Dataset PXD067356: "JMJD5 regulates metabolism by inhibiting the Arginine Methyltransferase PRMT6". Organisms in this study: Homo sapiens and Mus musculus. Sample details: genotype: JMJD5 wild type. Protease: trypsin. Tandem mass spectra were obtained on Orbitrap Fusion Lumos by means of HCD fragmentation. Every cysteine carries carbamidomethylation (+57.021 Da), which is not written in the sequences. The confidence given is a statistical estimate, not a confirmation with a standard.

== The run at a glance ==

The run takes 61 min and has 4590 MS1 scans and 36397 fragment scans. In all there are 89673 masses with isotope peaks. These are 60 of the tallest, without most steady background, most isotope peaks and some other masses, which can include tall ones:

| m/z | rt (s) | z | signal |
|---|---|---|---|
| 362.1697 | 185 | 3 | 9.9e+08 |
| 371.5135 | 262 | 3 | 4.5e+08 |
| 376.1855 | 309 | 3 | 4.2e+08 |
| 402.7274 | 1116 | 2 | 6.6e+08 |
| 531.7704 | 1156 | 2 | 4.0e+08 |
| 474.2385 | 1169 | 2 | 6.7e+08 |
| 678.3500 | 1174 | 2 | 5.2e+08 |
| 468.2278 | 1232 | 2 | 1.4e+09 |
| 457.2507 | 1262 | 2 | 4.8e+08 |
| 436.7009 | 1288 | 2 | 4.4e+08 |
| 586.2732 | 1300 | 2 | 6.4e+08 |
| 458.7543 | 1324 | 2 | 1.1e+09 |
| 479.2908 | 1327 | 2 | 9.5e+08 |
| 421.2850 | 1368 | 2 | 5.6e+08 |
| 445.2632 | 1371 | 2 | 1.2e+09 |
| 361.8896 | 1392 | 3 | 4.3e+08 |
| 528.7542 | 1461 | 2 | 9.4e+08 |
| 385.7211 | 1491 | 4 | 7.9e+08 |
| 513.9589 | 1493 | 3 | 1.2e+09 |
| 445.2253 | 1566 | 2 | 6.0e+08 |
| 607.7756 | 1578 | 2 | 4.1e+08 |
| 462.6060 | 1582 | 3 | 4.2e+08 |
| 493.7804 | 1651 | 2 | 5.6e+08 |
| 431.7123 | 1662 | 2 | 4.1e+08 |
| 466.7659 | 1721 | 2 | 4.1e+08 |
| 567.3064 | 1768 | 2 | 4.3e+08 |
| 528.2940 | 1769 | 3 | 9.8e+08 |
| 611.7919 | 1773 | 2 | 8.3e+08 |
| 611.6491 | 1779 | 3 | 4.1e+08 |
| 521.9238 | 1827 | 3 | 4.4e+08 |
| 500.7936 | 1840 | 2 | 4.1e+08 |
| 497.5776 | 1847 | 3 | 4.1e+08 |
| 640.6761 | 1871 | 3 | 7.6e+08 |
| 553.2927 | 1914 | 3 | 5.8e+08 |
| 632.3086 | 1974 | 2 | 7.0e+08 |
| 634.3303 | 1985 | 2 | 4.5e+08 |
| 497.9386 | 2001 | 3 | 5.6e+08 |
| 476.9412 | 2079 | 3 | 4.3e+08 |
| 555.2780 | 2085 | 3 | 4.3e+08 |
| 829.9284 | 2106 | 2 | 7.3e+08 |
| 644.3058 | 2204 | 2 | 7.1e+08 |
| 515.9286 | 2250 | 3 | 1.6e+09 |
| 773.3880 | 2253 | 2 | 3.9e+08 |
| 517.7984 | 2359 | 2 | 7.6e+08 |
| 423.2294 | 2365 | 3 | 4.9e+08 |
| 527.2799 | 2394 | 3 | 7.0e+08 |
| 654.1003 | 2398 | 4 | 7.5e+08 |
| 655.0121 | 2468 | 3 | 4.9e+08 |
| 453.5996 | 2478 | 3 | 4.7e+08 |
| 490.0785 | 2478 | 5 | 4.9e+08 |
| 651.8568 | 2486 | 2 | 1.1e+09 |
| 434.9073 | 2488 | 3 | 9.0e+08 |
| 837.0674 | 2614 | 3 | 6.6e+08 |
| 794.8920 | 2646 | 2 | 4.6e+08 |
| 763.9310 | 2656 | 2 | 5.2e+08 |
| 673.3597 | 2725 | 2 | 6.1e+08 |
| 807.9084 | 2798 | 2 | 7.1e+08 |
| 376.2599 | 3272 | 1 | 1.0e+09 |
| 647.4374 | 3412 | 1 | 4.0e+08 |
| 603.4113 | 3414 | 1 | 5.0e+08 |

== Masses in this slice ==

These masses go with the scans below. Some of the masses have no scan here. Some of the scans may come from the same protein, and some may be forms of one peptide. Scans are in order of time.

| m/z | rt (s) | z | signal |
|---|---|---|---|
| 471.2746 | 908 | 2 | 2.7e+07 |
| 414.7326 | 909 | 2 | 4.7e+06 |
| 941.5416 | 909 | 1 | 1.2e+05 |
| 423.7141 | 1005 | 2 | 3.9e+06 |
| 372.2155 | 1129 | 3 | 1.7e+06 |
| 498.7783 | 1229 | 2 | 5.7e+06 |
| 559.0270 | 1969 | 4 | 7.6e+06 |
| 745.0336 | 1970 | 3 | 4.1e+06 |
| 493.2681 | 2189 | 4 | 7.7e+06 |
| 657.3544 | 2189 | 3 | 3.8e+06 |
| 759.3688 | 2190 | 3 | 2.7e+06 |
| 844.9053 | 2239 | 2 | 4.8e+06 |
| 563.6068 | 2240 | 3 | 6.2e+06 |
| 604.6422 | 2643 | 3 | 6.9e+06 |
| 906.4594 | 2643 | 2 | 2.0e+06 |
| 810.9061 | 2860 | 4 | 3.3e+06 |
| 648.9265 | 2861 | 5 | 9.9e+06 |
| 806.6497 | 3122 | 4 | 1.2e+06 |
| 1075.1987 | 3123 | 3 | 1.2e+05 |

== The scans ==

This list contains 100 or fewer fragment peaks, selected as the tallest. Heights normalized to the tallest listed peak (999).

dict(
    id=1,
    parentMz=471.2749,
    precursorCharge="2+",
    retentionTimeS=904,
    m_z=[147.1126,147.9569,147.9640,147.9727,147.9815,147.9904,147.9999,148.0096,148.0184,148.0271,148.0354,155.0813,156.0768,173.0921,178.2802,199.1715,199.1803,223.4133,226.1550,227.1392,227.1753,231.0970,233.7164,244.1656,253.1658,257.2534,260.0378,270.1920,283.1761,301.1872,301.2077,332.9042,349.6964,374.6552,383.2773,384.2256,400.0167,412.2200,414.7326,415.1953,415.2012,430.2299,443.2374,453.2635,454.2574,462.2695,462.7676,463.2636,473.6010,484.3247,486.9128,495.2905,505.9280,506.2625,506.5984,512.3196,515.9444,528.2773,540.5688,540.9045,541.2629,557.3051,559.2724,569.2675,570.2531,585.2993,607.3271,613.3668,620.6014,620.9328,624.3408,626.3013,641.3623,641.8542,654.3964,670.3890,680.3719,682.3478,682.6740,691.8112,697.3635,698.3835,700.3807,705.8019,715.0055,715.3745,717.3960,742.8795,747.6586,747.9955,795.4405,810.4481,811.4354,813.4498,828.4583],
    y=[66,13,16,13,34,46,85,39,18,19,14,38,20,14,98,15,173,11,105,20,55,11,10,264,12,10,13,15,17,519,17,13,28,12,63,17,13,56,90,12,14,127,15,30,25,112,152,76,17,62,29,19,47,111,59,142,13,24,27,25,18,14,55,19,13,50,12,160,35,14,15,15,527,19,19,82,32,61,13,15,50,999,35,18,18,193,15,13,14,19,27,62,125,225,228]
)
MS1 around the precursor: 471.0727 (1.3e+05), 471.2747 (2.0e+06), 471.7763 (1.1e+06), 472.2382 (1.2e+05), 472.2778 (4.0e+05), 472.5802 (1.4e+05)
Suggested sequence: ILREEGPK
Confidence: 99%
Source protein: Electrogenic aspartate/glutamate antiporter SLC25A13, mitochondrial (SLC25A13, Q9UJS0)
Ion assignments: 147.1126 y1; 155.0813 int(GP); 199.1803 a2; 226.1550 y2-H2O; 227.1392 y2-NH3; 227.1753 b2; 244.1656 y2; 270.1920 int(LR); 283.1761 y3-H2O; 301.1872 y3; 349.6964 b6^2+; 383.2773 b3; 412.2200 y4-H2O; 414.7326 y7^2+; 415.1953 int(REE); 430.2299 y4; 462.2695 precursor-H2O^2+; 484.3247 a4; 495.2905 b4-NH3; 512.3196 b4; 528.2773 int(LREE); 541.2629 y5-H2O; 559.2724 y5; 613.3668 a5; 624.3408 b5-NH3; 641.3623 b5; 670.3890 a6; 680.3719 b6-H2O; 697.3635 y6-H2O; 698.3835 b6; 715.3745 y6; 795.4405 b7; 810.4481 y7-H2O; 811.4354 y7-NH3; 828.4583 y7

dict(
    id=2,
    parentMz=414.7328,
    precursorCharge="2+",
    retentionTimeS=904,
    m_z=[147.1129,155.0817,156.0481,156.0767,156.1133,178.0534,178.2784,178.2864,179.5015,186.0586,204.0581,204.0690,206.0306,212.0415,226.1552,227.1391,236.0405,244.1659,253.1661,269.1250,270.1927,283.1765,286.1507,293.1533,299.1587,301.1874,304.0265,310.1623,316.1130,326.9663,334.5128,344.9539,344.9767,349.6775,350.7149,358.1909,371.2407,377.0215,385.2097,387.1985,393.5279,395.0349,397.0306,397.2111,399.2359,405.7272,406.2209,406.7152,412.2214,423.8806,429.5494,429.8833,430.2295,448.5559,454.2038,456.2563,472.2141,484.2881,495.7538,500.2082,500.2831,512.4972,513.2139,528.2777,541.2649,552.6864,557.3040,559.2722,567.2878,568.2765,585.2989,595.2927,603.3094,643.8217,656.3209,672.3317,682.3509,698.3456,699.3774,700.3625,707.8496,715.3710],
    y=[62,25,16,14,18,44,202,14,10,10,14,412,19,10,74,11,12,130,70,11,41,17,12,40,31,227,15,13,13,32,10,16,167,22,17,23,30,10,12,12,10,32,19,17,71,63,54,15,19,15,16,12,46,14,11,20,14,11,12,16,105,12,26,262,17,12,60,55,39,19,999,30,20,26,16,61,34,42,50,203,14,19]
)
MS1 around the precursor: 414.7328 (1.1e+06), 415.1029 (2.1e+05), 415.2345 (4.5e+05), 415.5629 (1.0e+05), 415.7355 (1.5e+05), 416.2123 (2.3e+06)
Relative to scan 1, this peptide measures about 113.08 Da lighter. The two peak together, so the shorter may have broken off the longer in the ion source. Shared peaks include that scan's y1, y2, y3, y4, y5 and y6. Shifted by that mass, divided by the ion's charge: that scan's b3 to 270.1927 (b2 here), b4 to 399.2359 (b3 here), b5 to 528.2777 (b4 here), b6 to 585.2989 (b5 here), b6^2+ to 293.1533 (b5^2+ here).
Suggested sequence: LREEGPK
Confidence: 99%
Source protein: Electrogenic aspartate/glutamate antiporter SLC25A13, mitochondrial (SLC25A13, Q9UJS0)
Ion assignments: 147.1129 y1; 155.0817 int(GP); 226.1552 y2-H2O; 227.1391 y2-NH3; 244.1659 y2; 253.1661 b2-NH3; 270.1927 b2; 283.1765 y3-H2O; 286.1507 int(RE); 293.1533 b5^2+; 301.1874 y3; 316.1130 int(EEG); 349.6775 y6-NH3^2+; 358.1909 y6^2+; 371.2407 a3; 399.2359 b3; 405.7272 precursor-H2O^2+; 406.2209 precursor-NH3^2+; 412.2214 y4-H2O; 430.2295 y4; 472.2141 int(REEG); 500.2831 a4; 528.2777 b4; 541.2649 y5-H2O; 557.3040 a5; 559.2722 y5; 567.2878 b5-H2O; 568.2765 b5-NH3; 585.2989 b5; 682.3509 b6; 698.3456 y6-NH3; 715.3710 y6

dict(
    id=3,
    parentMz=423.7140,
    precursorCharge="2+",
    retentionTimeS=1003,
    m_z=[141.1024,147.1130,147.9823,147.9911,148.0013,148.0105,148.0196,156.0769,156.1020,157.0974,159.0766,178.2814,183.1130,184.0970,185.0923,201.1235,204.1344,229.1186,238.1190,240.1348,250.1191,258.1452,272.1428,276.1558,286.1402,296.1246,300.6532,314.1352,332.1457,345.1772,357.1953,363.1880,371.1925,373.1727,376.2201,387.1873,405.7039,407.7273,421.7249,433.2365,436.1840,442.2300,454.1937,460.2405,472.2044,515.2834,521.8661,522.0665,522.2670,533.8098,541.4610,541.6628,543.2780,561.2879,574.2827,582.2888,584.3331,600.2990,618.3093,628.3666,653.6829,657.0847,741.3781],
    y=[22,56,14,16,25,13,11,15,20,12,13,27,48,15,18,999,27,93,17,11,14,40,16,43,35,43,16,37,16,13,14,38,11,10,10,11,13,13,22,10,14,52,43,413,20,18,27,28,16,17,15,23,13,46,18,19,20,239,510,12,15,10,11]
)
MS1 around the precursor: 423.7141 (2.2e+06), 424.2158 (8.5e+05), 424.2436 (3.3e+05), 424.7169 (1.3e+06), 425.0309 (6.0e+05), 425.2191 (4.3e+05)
Suggested sequence: DLGTPSEK
Confidence: 99%
Source protein: Cyclin-dependent kinase 11B (CDK11B, P21127)
Ion assignments: 147.1130 y1; 157.0974 int(PS-CO); 159.0766 int(GT); 185.0923 int(PS); 201.1235 a2; 229.1186 b2; 258.1452 a3; 272.1428 y5-H2O^2+; 276.1558 y2; 286.1402 b3; 296.1246 int(PSE-H2O); 300.6532 y6-H2O^2+; 314.1352 int(PSE); 345.1772 y3-H2O; 357.1953 y7-H2O^2+; 363.1880 y3; 387.1873 b4; 442.2300 y4-H2O; 460.2405 y4; 543.2780 y5-H2O; 561.2879 y5; 600.2990 y6-H2O; 618.3093 y6

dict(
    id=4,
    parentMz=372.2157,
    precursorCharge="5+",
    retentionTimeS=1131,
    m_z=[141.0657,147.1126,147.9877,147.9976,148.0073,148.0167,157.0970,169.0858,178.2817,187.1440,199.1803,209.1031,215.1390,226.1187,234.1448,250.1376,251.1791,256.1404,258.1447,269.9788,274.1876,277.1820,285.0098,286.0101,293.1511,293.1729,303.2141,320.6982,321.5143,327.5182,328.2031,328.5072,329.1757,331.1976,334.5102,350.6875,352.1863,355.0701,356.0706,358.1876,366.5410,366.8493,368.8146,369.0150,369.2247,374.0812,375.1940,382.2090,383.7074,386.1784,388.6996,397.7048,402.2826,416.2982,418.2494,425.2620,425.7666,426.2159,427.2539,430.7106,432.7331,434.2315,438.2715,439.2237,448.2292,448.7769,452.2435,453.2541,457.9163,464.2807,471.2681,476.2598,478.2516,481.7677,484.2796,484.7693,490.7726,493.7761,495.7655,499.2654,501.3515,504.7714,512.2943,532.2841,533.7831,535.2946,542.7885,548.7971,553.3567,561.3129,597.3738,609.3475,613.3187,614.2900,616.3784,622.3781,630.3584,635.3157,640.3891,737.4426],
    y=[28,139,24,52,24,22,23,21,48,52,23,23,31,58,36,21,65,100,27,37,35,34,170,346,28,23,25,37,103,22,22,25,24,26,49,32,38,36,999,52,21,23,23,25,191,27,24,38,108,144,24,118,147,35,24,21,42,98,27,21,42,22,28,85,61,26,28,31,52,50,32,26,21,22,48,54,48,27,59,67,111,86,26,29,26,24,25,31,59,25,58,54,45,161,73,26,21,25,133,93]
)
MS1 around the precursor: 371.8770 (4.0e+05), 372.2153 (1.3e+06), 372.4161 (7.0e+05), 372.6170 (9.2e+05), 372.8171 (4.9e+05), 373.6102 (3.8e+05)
Suggested sequence: no confident match

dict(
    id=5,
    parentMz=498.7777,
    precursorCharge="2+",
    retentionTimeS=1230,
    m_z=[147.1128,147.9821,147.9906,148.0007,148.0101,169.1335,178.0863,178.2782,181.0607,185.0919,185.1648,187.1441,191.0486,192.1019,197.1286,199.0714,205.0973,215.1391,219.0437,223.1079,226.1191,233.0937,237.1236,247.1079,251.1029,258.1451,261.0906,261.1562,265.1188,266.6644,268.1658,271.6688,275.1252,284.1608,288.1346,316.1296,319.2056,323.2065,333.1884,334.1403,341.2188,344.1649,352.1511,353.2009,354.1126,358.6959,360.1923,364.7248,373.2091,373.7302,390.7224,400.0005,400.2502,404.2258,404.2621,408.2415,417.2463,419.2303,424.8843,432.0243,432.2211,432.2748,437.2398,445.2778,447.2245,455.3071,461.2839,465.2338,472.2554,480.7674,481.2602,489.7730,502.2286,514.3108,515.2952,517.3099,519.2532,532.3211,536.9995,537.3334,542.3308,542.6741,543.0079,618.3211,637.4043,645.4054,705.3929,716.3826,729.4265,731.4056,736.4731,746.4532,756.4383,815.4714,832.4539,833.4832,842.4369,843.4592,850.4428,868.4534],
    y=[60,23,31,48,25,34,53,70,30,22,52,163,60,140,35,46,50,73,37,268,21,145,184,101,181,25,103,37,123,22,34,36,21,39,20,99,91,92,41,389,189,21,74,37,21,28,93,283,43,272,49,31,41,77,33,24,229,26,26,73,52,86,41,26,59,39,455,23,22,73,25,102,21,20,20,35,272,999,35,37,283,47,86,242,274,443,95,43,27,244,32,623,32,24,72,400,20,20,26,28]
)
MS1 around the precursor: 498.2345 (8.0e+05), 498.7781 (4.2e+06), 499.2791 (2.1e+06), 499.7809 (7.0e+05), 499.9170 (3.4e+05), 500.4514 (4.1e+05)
Suggested sequence: YSTLAGTRK
Confidence: 99%
Source protein: Electrogenic aspartate/glutamate antiporter SLC25A13, mitochondrial (SLC25A13, Q9UJS0) (or a close relative)
Ion assignments: 147.1128 y1; 187.1441 int(TL-CO); 197.1286 int(TL-H2O); 215.1391 int(TL); 223.1079 a2; 233.0937 b2-H2O; 251.1029 b2; 266.6644 y5^2+; 323.2065 y6^2+; 334.1403 b3-H2O; 352.1511 b3; 364.7248 y7-H2O^2+; 373.2091 int(STLA); 373.7302 y7^2+; 404.2621 y3; 408.2415 y8-H2O^2+; 417.2463 y8^2+; 437.2398 a4; 447.2245 b4-H2O; 461.2839 y4; 465.2338 b4; 489.7730 precursor-H2O^2+; 514.3108 y5-H2O; 515.2952 y5-NH3; 532.3211 y5; 645.4054 y6; 729.4265 y7-NH3; 746.4532 y7; 815.4714 y8-H2O; 833.4832 y8; 850.4428 b8

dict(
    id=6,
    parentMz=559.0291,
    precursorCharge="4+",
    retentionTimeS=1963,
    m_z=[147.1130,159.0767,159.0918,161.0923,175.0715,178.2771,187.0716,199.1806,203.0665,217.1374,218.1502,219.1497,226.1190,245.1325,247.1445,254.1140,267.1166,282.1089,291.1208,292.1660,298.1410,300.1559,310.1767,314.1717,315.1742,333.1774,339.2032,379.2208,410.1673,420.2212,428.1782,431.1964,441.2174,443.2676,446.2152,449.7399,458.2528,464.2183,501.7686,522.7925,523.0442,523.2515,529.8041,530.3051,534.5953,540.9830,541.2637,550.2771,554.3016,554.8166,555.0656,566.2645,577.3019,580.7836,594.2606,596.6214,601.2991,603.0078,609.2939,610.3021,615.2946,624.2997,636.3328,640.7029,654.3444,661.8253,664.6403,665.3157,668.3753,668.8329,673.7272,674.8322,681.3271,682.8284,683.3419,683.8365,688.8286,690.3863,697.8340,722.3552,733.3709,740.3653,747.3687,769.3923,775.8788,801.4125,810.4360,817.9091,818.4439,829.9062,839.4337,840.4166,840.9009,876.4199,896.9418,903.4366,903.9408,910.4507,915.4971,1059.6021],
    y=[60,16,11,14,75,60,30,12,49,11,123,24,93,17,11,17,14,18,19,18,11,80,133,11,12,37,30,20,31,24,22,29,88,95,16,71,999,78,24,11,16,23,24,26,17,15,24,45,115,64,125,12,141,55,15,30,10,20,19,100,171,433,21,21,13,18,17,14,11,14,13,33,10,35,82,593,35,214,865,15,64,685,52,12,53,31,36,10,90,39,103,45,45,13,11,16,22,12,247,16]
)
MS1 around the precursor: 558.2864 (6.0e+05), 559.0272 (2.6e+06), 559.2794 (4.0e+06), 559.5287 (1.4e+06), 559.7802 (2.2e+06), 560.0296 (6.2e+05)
Suggested sequence: TRMQNQRSTGSFVGELMYK
Confidence: 99%
Source protein: Electrogenic aspartate/glutamate antiporter SLC25A13, mitochondrial (SLC25A13, Q9UJS0)
Ion assignments: 147.1130 y1; 292.1660 y2-H2O; 300.1559 int(GEL); 310.1767 y2; 420.2212 y7^2+; 431.1964 int(GELM); 441.2174 y3; 554.3016 y4; 580.7836 b10^2+; 615.2946 b11-H2O^2+; 624.2997 b11^2+; 683.3419 y5; 688.8286 b12-H2O^2+; 697.8340 b12^2+; 722.3552 y6-H2O; 740.3653 y6; 747.3687 b13^2+; 775.8788 b14^2+; 839.4337 y7; 896.9418 b16^2+

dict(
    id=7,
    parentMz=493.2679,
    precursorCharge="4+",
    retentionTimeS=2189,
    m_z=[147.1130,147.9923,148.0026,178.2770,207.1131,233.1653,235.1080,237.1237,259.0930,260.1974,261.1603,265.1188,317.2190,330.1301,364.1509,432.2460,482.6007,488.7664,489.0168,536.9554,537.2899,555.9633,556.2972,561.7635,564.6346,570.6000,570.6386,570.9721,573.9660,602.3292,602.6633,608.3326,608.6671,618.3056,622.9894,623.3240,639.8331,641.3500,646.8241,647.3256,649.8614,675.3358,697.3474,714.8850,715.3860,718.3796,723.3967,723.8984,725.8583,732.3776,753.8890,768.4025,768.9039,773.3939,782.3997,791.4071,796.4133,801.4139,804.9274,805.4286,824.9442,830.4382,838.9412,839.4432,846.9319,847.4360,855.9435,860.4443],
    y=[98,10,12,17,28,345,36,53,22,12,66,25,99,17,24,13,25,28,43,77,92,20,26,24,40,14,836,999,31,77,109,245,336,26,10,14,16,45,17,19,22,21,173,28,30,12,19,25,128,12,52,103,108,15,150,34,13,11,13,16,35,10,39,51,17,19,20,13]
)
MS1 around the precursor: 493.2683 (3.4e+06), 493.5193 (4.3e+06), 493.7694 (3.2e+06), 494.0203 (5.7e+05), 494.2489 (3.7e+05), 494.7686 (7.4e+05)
Suggested sequence: FLTYFPGRRISAEDGLK
Confidence: 99%
Source protein: Cyclin-dependent kinase 11B (CDK11B, P21127) (or a close relative)
Ion assignments: 147.1130 y1; 233.1653 a2; 260.1974 y2; 261.1603 b2; 317.2190 y3; 432.2460 y4; 482.6007 y13^3+; 488.7664 precursor-H2O^4+; 489.0168 precursor-NH3^4+; 536.9554 y14^3+; 537.2899 y14^3+ isotope; 570.6386 y15^3+; 570.9721 y15^3+ isotope; 608.3326 y16^3+; 608.6671 y16^3+ isotope; 641.3500 y12-NH3^2+; 649.8614 y12^2+; 714.8850 y13-NH3^2+; 715.3860 y13-NH3^2+ isotope; 723.3967 y13^2+; 723.8984 y13^2+ isotope; 796.4133 y14-NH3^2+; 804.9274 y14^2+; 805.4286 y14^2+ isotope; 846.9319 b15-H2O^2+; 847.4360 b15-H2O^2+ isotope

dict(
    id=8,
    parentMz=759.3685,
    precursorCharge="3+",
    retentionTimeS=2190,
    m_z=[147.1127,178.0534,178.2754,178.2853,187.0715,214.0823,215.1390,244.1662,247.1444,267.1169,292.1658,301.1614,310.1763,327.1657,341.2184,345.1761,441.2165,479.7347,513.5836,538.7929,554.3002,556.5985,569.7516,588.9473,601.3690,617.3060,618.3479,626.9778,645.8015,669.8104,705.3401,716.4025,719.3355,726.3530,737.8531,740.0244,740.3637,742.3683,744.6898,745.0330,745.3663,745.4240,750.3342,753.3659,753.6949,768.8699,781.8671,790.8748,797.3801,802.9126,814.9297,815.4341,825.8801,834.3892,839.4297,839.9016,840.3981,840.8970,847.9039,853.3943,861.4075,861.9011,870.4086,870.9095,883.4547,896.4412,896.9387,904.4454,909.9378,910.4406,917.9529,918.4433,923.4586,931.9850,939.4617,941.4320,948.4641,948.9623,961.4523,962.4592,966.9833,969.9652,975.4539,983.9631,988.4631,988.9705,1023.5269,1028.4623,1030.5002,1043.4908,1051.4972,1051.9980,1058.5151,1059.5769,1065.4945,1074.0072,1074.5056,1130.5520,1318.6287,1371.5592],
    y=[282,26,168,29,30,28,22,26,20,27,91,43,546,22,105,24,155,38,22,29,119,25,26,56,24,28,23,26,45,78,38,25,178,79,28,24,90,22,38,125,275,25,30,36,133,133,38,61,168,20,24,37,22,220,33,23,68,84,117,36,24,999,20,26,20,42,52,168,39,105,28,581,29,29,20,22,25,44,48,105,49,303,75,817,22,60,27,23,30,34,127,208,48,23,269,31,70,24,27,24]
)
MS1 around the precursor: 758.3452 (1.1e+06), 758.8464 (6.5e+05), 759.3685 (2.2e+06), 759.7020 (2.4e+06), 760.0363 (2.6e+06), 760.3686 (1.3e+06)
Suggested sequence: [+43.0058]-TRMQNQRSTGSFVGELMYK
Confidence: 50%
Source protein: Electrogenic aspartate/glutamate antiporter SLC25A13, mitochondrial (SLC25A13, Q9UJS0), if the peptide is right
Ion assignments: 147.1127 y1; 187.0715 int(GE); 247.1444 int(FV); 292.1658 y2-H2O; 301.1614 b2; 310.1763 y2; 441.2165 y3; 479.7347 b7^2+; 554.3002 y4; 645.8015 b11^2+; 719.3355 b12^2+; 740.3637 y6; 753.3659 precursor-H2O^3+; 753.6949 precursor-NH3^3+; 768.8699 b13^2+; 797.3801 b14^2+; 839.4297 y7; 853.3943 b15-NH3^2+; 861.9011 b15^2+; 909.9378 b16-NH3^2+; 918.4433 b16^2+; 941.4320 b7-NH3; 975.4539 b17-NH3^2+; 983.9631 b17^2+; 988.4631 y17^2+; 1028.4623 b8-NH3; 1065.4945 b18^2+; 1130.5520 y10; 1318.6287 y12

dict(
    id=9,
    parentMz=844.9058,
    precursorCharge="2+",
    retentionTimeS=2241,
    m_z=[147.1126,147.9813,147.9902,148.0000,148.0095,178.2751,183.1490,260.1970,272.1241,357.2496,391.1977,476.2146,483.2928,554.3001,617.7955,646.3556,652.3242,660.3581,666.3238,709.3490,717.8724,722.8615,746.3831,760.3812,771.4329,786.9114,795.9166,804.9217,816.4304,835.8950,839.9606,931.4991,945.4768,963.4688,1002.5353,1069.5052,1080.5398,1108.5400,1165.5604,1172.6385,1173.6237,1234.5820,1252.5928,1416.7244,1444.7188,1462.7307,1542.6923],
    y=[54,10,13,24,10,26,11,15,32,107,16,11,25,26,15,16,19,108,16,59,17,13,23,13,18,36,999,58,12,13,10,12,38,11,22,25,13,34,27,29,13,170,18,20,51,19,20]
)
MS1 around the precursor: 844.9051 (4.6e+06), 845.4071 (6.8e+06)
Suggested sequence: VGDFGLAREYGS[+79.9663]PLK
Confidence: 99%
Source protein: Cyclin-dependent kinase 11B (CDK11B, P21127) (or a close relative)
Ion assignments: 147.1126 y1; 260.1970 y2; 272.1241 b3; 357.2496 y3; 476.2146 b5; 483.2928 y5-H3PO4; 617.7955 b12-H3PO4^2+; 646.3556 y6-H3PO4; 660.3581 y12-H3PO4^2+; 666.3238 b13-H3PO4^2+; 709.3490 y12^2+; 717.8724 y13-H3PO4^2+; 722.8615 b14-H3PO4^2+; 746.3831 y14-H3PO4^2+; 795.9166 precursor-H3PO4^2+; 816.4304 b8; 835.8950 precursor-H2O^2+; 931.4991 y8-H3PO4; 945.4768 b9; 1002.5353 y9-H3PO4; 1080.5398 a10; 1108.5400 b10; 1165.5604 b11; 1172.6385 y11-H3PO4; 1234.5820 b12-H3PO4; 1444.7188 b14-H3PO4; 1542.6923 b14

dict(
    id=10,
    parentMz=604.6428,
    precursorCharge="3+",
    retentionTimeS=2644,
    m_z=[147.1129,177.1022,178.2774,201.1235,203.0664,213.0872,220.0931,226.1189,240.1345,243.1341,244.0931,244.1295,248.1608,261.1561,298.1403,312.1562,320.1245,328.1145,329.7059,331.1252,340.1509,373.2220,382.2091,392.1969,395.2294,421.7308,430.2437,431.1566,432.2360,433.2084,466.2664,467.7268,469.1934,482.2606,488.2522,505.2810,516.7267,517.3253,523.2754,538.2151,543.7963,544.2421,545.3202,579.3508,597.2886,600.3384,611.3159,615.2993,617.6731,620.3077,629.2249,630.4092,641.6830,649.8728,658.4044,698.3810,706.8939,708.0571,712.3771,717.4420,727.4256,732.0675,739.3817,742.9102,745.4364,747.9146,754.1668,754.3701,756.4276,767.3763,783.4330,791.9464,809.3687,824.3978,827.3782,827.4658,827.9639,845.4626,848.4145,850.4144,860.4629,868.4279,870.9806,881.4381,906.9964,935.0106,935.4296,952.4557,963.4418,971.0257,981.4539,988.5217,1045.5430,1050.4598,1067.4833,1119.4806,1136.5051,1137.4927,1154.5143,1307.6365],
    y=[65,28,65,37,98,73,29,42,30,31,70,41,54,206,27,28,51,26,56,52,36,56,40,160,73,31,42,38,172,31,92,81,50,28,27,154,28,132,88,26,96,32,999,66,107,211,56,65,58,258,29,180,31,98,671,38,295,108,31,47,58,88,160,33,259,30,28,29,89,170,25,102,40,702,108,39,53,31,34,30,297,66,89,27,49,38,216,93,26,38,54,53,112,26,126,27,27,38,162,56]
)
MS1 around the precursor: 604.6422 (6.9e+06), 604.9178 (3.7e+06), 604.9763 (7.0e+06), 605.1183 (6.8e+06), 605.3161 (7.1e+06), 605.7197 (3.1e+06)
Suggested sequence: RFGALLSDQGFDLMNK
Confidence: 99%
Source protein: Cyclin-dependent kinase 11B (CDK11B, P21127) (or a close relative)
Ion assignments: 147.1129 y1; 201.1235 int(LS); 203.0664 int(SD); 244.0931 int(DQ); 244.1295 y2-NH3; 261.1561 y2; 320.1245 int(GFD); 329.7059 b6^2+; 331.1252 int(SDQ); 373.2220 b7^2+; 392.1969 y3; 421.7308 b8-H2O^2+; 432.2360 b4; 433.2084 int(GFDL); 467.7268 y8-H2O^2+; 488.2522 y4-NH3; 505.2810 y4; 517.3253 a5; 523.2754 b10^2+; 545.3202 b5; 620.3077 y5; 630.4092 a6; 658.4044 b6; 717.4420 a7; 727.4256 b7-H2O; 745.4364 b7; 767.3763 y6; 824.3978 y7; 860.4629 b8; 935.4296 y8-NH3; 952.4557 y8; 988.5217 b9; 1045.5430 b10; 1050.4598 y9-NH3; 1067.4833 y9; 1136.5051 y10-H2O; 1137.4927 y10-NH3; 1154.5143 y10; 1307.6365 b12

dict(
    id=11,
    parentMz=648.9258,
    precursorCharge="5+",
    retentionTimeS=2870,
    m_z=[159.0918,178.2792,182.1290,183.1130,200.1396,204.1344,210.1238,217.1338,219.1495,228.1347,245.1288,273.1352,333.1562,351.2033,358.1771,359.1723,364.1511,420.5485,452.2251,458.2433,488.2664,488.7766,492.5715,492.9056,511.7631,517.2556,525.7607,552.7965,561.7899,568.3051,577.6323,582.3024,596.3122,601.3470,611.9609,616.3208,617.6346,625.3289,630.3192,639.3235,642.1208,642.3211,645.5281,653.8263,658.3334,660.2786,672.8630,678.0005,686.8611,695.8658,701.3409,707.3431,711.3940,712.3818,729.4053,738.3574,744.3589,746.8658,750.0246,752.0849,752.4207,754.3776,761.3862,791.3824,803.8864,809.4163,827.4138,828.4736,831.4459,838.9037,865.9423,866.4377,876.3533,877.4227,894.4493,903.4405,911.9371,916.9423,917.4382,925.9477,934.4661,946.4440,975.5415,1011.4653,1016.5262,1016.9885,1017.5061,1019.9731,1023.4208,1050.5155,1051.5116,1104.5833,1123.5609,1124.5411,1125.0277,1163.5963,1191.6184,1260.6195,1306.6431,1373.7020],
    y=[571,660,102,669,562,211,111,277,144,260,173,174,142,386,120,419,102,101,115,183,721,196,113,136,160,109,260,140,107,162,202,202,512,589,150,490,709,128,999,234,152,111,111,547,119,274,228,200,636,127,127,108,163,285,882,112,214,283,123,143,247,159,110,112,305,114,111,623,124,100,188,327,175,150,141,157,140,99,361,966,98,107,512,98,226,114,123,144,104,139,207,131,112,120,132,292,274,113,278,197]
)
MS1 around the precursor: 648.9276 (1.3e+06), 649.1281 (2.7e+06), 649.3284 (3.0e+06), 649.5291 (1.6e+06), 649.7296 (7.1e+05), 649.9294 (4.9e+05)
Suggested sequence: QVFGQTTIHQHIPFNWDSEFVQLHFGK
Confidence: 99%
Source protein: Electrogenic aspartate/glutamate antiporter SLC25A13, mitochondrial (SLC25A13, Q9UJS0)
Ion assignments: 159.0918 immonium W; 200.1396 a2; 204.1344 y2; 210.1238 b2-H2O; 217.1338 int(PF-CO); 228.1347 b2; 245.1288 int(PF); 333.1562 int(FGQ); 351.2033 y3; 358.1771 b3-NH3; 359.1723 int(PFN); 364.1511 int(SEF); 488.2664 y4; 552.7965 y9^2+; 561.7899 b10-H2O^2+; 596.3122 y10^2+; 601.3470 y5; 617.6346 y15^3+; 630.3192 b11-H2O^2+; 639.3235 b11^2+; 645.5281 precursor-NH3^5+; 653.8263 y11^2+; 660.2786 int(PFNWD); 686.8611 b12-H2O^2+; 695.8658 b12^2+; 712.3818 y6-NH3; 729.4053 y6; 738.3574 y12-NH3^2+; 746.8658 y12^2+; 803.8864 y13^2+; 809.4163 b14-NH3^2+; 828.4736 y7; 865.9423 b15-H2O^2+; 866.4377 b15-NH3^2+; 877.4227 y14^2+; 894.4493 y22^3+; 916.9423 y15-H2O^2+; 917.4382 y15-NH3^2+; 925.9477 y15^2+; 975.5415 y8; 1016.9885 b17-NH3^2+; 1104.5833 y9; 1123.5609 b10-NH3; 1124.5411 b19-H2O^2+; 1125.0277 b19-NH3^2+; 1191.6184 y10; 1260.6195 b11-NH3; 1306.6431 y11; 1373.7020 b12-NH3

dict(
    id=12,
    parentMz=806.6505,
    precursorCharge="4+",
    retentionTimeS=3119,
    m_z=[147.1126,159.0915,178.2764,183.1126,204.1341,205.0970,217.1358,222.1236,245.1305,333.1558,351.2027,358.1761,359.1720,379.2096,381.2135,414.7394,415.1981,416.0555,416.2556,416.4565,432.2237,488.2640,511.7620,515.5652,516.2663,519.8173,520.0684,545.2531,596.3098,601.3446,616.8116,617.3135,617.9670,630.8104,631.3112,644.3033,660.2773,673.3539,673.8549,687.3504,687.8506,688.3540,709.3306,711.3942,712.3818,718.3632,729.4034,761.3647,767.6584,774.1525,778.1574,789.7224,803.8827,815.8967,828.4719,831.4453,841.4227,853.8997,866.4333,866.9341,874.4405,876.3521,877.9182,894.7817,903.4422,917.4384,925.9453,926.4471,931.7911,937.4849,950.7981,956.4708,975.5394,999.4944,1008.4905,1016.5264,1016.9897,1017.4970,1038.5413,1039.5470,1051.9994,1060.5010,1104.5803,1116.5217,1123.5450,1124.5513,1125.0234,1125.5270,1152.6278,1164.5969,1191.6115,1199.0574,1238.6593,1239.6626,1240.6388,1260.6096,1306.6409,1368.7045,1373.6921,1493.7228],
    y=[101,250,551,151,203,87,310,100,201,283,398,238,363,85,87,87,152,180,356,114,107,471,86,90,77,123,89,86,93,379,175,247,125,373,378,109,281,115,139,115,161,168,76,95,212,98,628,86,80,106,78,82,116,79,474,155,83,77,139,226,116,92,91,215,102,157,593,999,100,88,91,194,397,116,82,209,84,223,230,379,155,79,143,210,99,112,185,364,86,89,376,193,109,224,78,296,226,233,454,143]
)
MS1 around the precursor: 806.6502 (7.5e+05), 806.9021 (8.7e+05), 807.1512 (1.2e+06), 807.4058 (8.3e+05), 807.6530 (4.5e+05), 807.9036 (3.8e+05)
Compared with scan 11, the neutral mass is about 17.02 Da lighter. Recurring here: that scan's y7, y8, y9, y10, y10^2+, y11, y13^2+ and y15^2+. Shifted by that mass, divided by the ion's charge: scan 11's b11^2+ to 630.8104, b12^2+ to 687.3504.
Suggested sequence: [-17.0265]-QVFGQTTIHQHIPFNWDSEFVQLHFGK
Confidence: 99%
Source protein: Electrogenic aspartate/glutamate antiporter SLC25A13, mitochondrial (SLC25A13, Q9UJS0)
Ion assignments: 147.1126 y1; 159.0915 immonium W; 183.1126 a2; 204.1341 y2; 205.0970 int(FG); 245.1305 int(PF); 333.1558 int(FGQ); 351.2027 y3; 358.1761 b3; 359.1720 int(PFN); 379.2096 int(IHQ); 414.7394 y7^2+; 415.1981 b4; 432.2237 int(VFGQ); 488.2640 y4; 516.2663 int(IHQH); 545.2531 int(PFNW); 596.3098 y10^2+; 601.3446 y5; 630.8104 b11^2+; 631.3112 b11^2+ isotope; 644.3033 b6; 660.2773 int(PFNWD); 687.3504 b12^2+; 687.8506 b12^2+ isotope; 688.3540 b12^2+ 2nd isotope; 712.3818 y6-NH3; 729.4034 y6; 803.8827 y13^2+; 828.4719 y7; 866.4333 b15^2+; 866.9341 b15^2+ isotope; 917.4384 y15-NH3^2+; 925.9453 y15^2+; 926.4471 y15^2+ isotope; 975.5394 y8; 1016.9897 b17^2+; 1060.5010 b18^2+; 1104.5803 y9; 1123.5450 b10; 1124.5513 b10 isotope; 1125.0234 b19^2+; 1125.5270 b19^2+ isotope; 1191.6115 y10; 1260.6096 b11; 1306.6409 y11; 1373.6921 b12

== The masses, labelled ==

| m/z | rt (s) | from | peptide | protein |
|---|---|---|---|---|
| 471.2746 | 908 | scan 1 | ILREEGPK | SLC25A13 |
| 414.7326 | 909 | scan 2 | LREEGPK | SLC25A13 |
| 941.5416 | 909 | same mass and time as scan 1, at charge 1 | ILREEGPK | SLC25A13 |
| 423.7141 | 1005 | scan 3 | DLGTPSEK | CDK11B |
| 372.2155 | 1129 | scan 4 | not assigned | - |
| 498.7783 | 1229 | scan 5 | YSTLAGTRK | SLC25A13 (or a close relative) |
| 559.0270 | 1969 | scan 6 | TRMQNQRSTGSFVGELMYK | SLC25A13 |
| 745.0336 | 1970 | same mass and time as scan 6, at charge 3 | TRMQNQRSTGSFVGELMYK | SLC25A13 |
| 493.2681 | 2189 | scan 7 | FLTYFPGRRISAEDGLK | CDK11B (or a close relative) |
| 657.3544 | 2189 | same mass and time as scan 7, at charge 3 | FLTYFPGRRISAEDGLK | CDK11B (or a close relative) |
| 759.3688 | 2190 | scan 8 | [+43.0058]-TRMQNQRSTGSFVGELMYK (only a guess) | SLC25A13, if the peptide is right |
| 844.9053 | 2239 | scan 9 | VGDFGLAREYGS[+79.9663]PLK | CDK11B (or a close relative) |
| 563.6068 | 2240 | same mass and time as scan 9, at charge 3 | VGDFGLAREYGS[+79.9663]PLK | CDK11B (or a close relative) |
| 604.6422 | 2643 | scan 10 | RFGALLSDQGFDLMNK | CDK11B (or a close relative) |
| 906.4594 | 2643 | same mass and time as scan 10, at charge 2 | RFGALLSDQGFDLMNK | CDK11B (or a close relative) |
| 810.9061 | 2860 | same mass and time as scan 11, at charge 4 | QVFGQTTIHQHIPFNWDSEFVQLHFGK | SLC25A13 |
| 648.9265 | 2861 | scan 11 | QVFGQTTIHQHIPFNWDSEFVQLHFGK | SLC25A13 |
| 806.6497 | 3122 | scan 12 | [-17.0265]-QVFGQTTIHQHIPFNWDSEFVQLHFGK | SLC25A13 |
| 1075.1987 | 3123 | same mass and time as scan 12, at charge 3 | [-17.0265]-QVFGQTTIHQHIPFNWDSEFVQLHFGK | SLC25A13 |

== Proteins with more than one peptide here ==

- Scans 1, 2, 5, 6, 11 and 12: 5 peptides of Electrogenic aspartate/glutamate antiporter SLC25A13, mitochondrial (SLC25A13, Q9UJS0). These scans cover residues 114-140, 237-245, 354-372 and 569-576 of its 675 residues. 1 of the peptides could also come from a close relative. Scan 8 may belong here too.
- Scans 3, 7, 9 and 10: 4 peptides of Cyclin-dependent kinase 11B (CDK11B, P21127). These scans cover residues 578-592, 653-660 and 687-719 of its 795 residues. 3 of the peptides could also come from a close relative.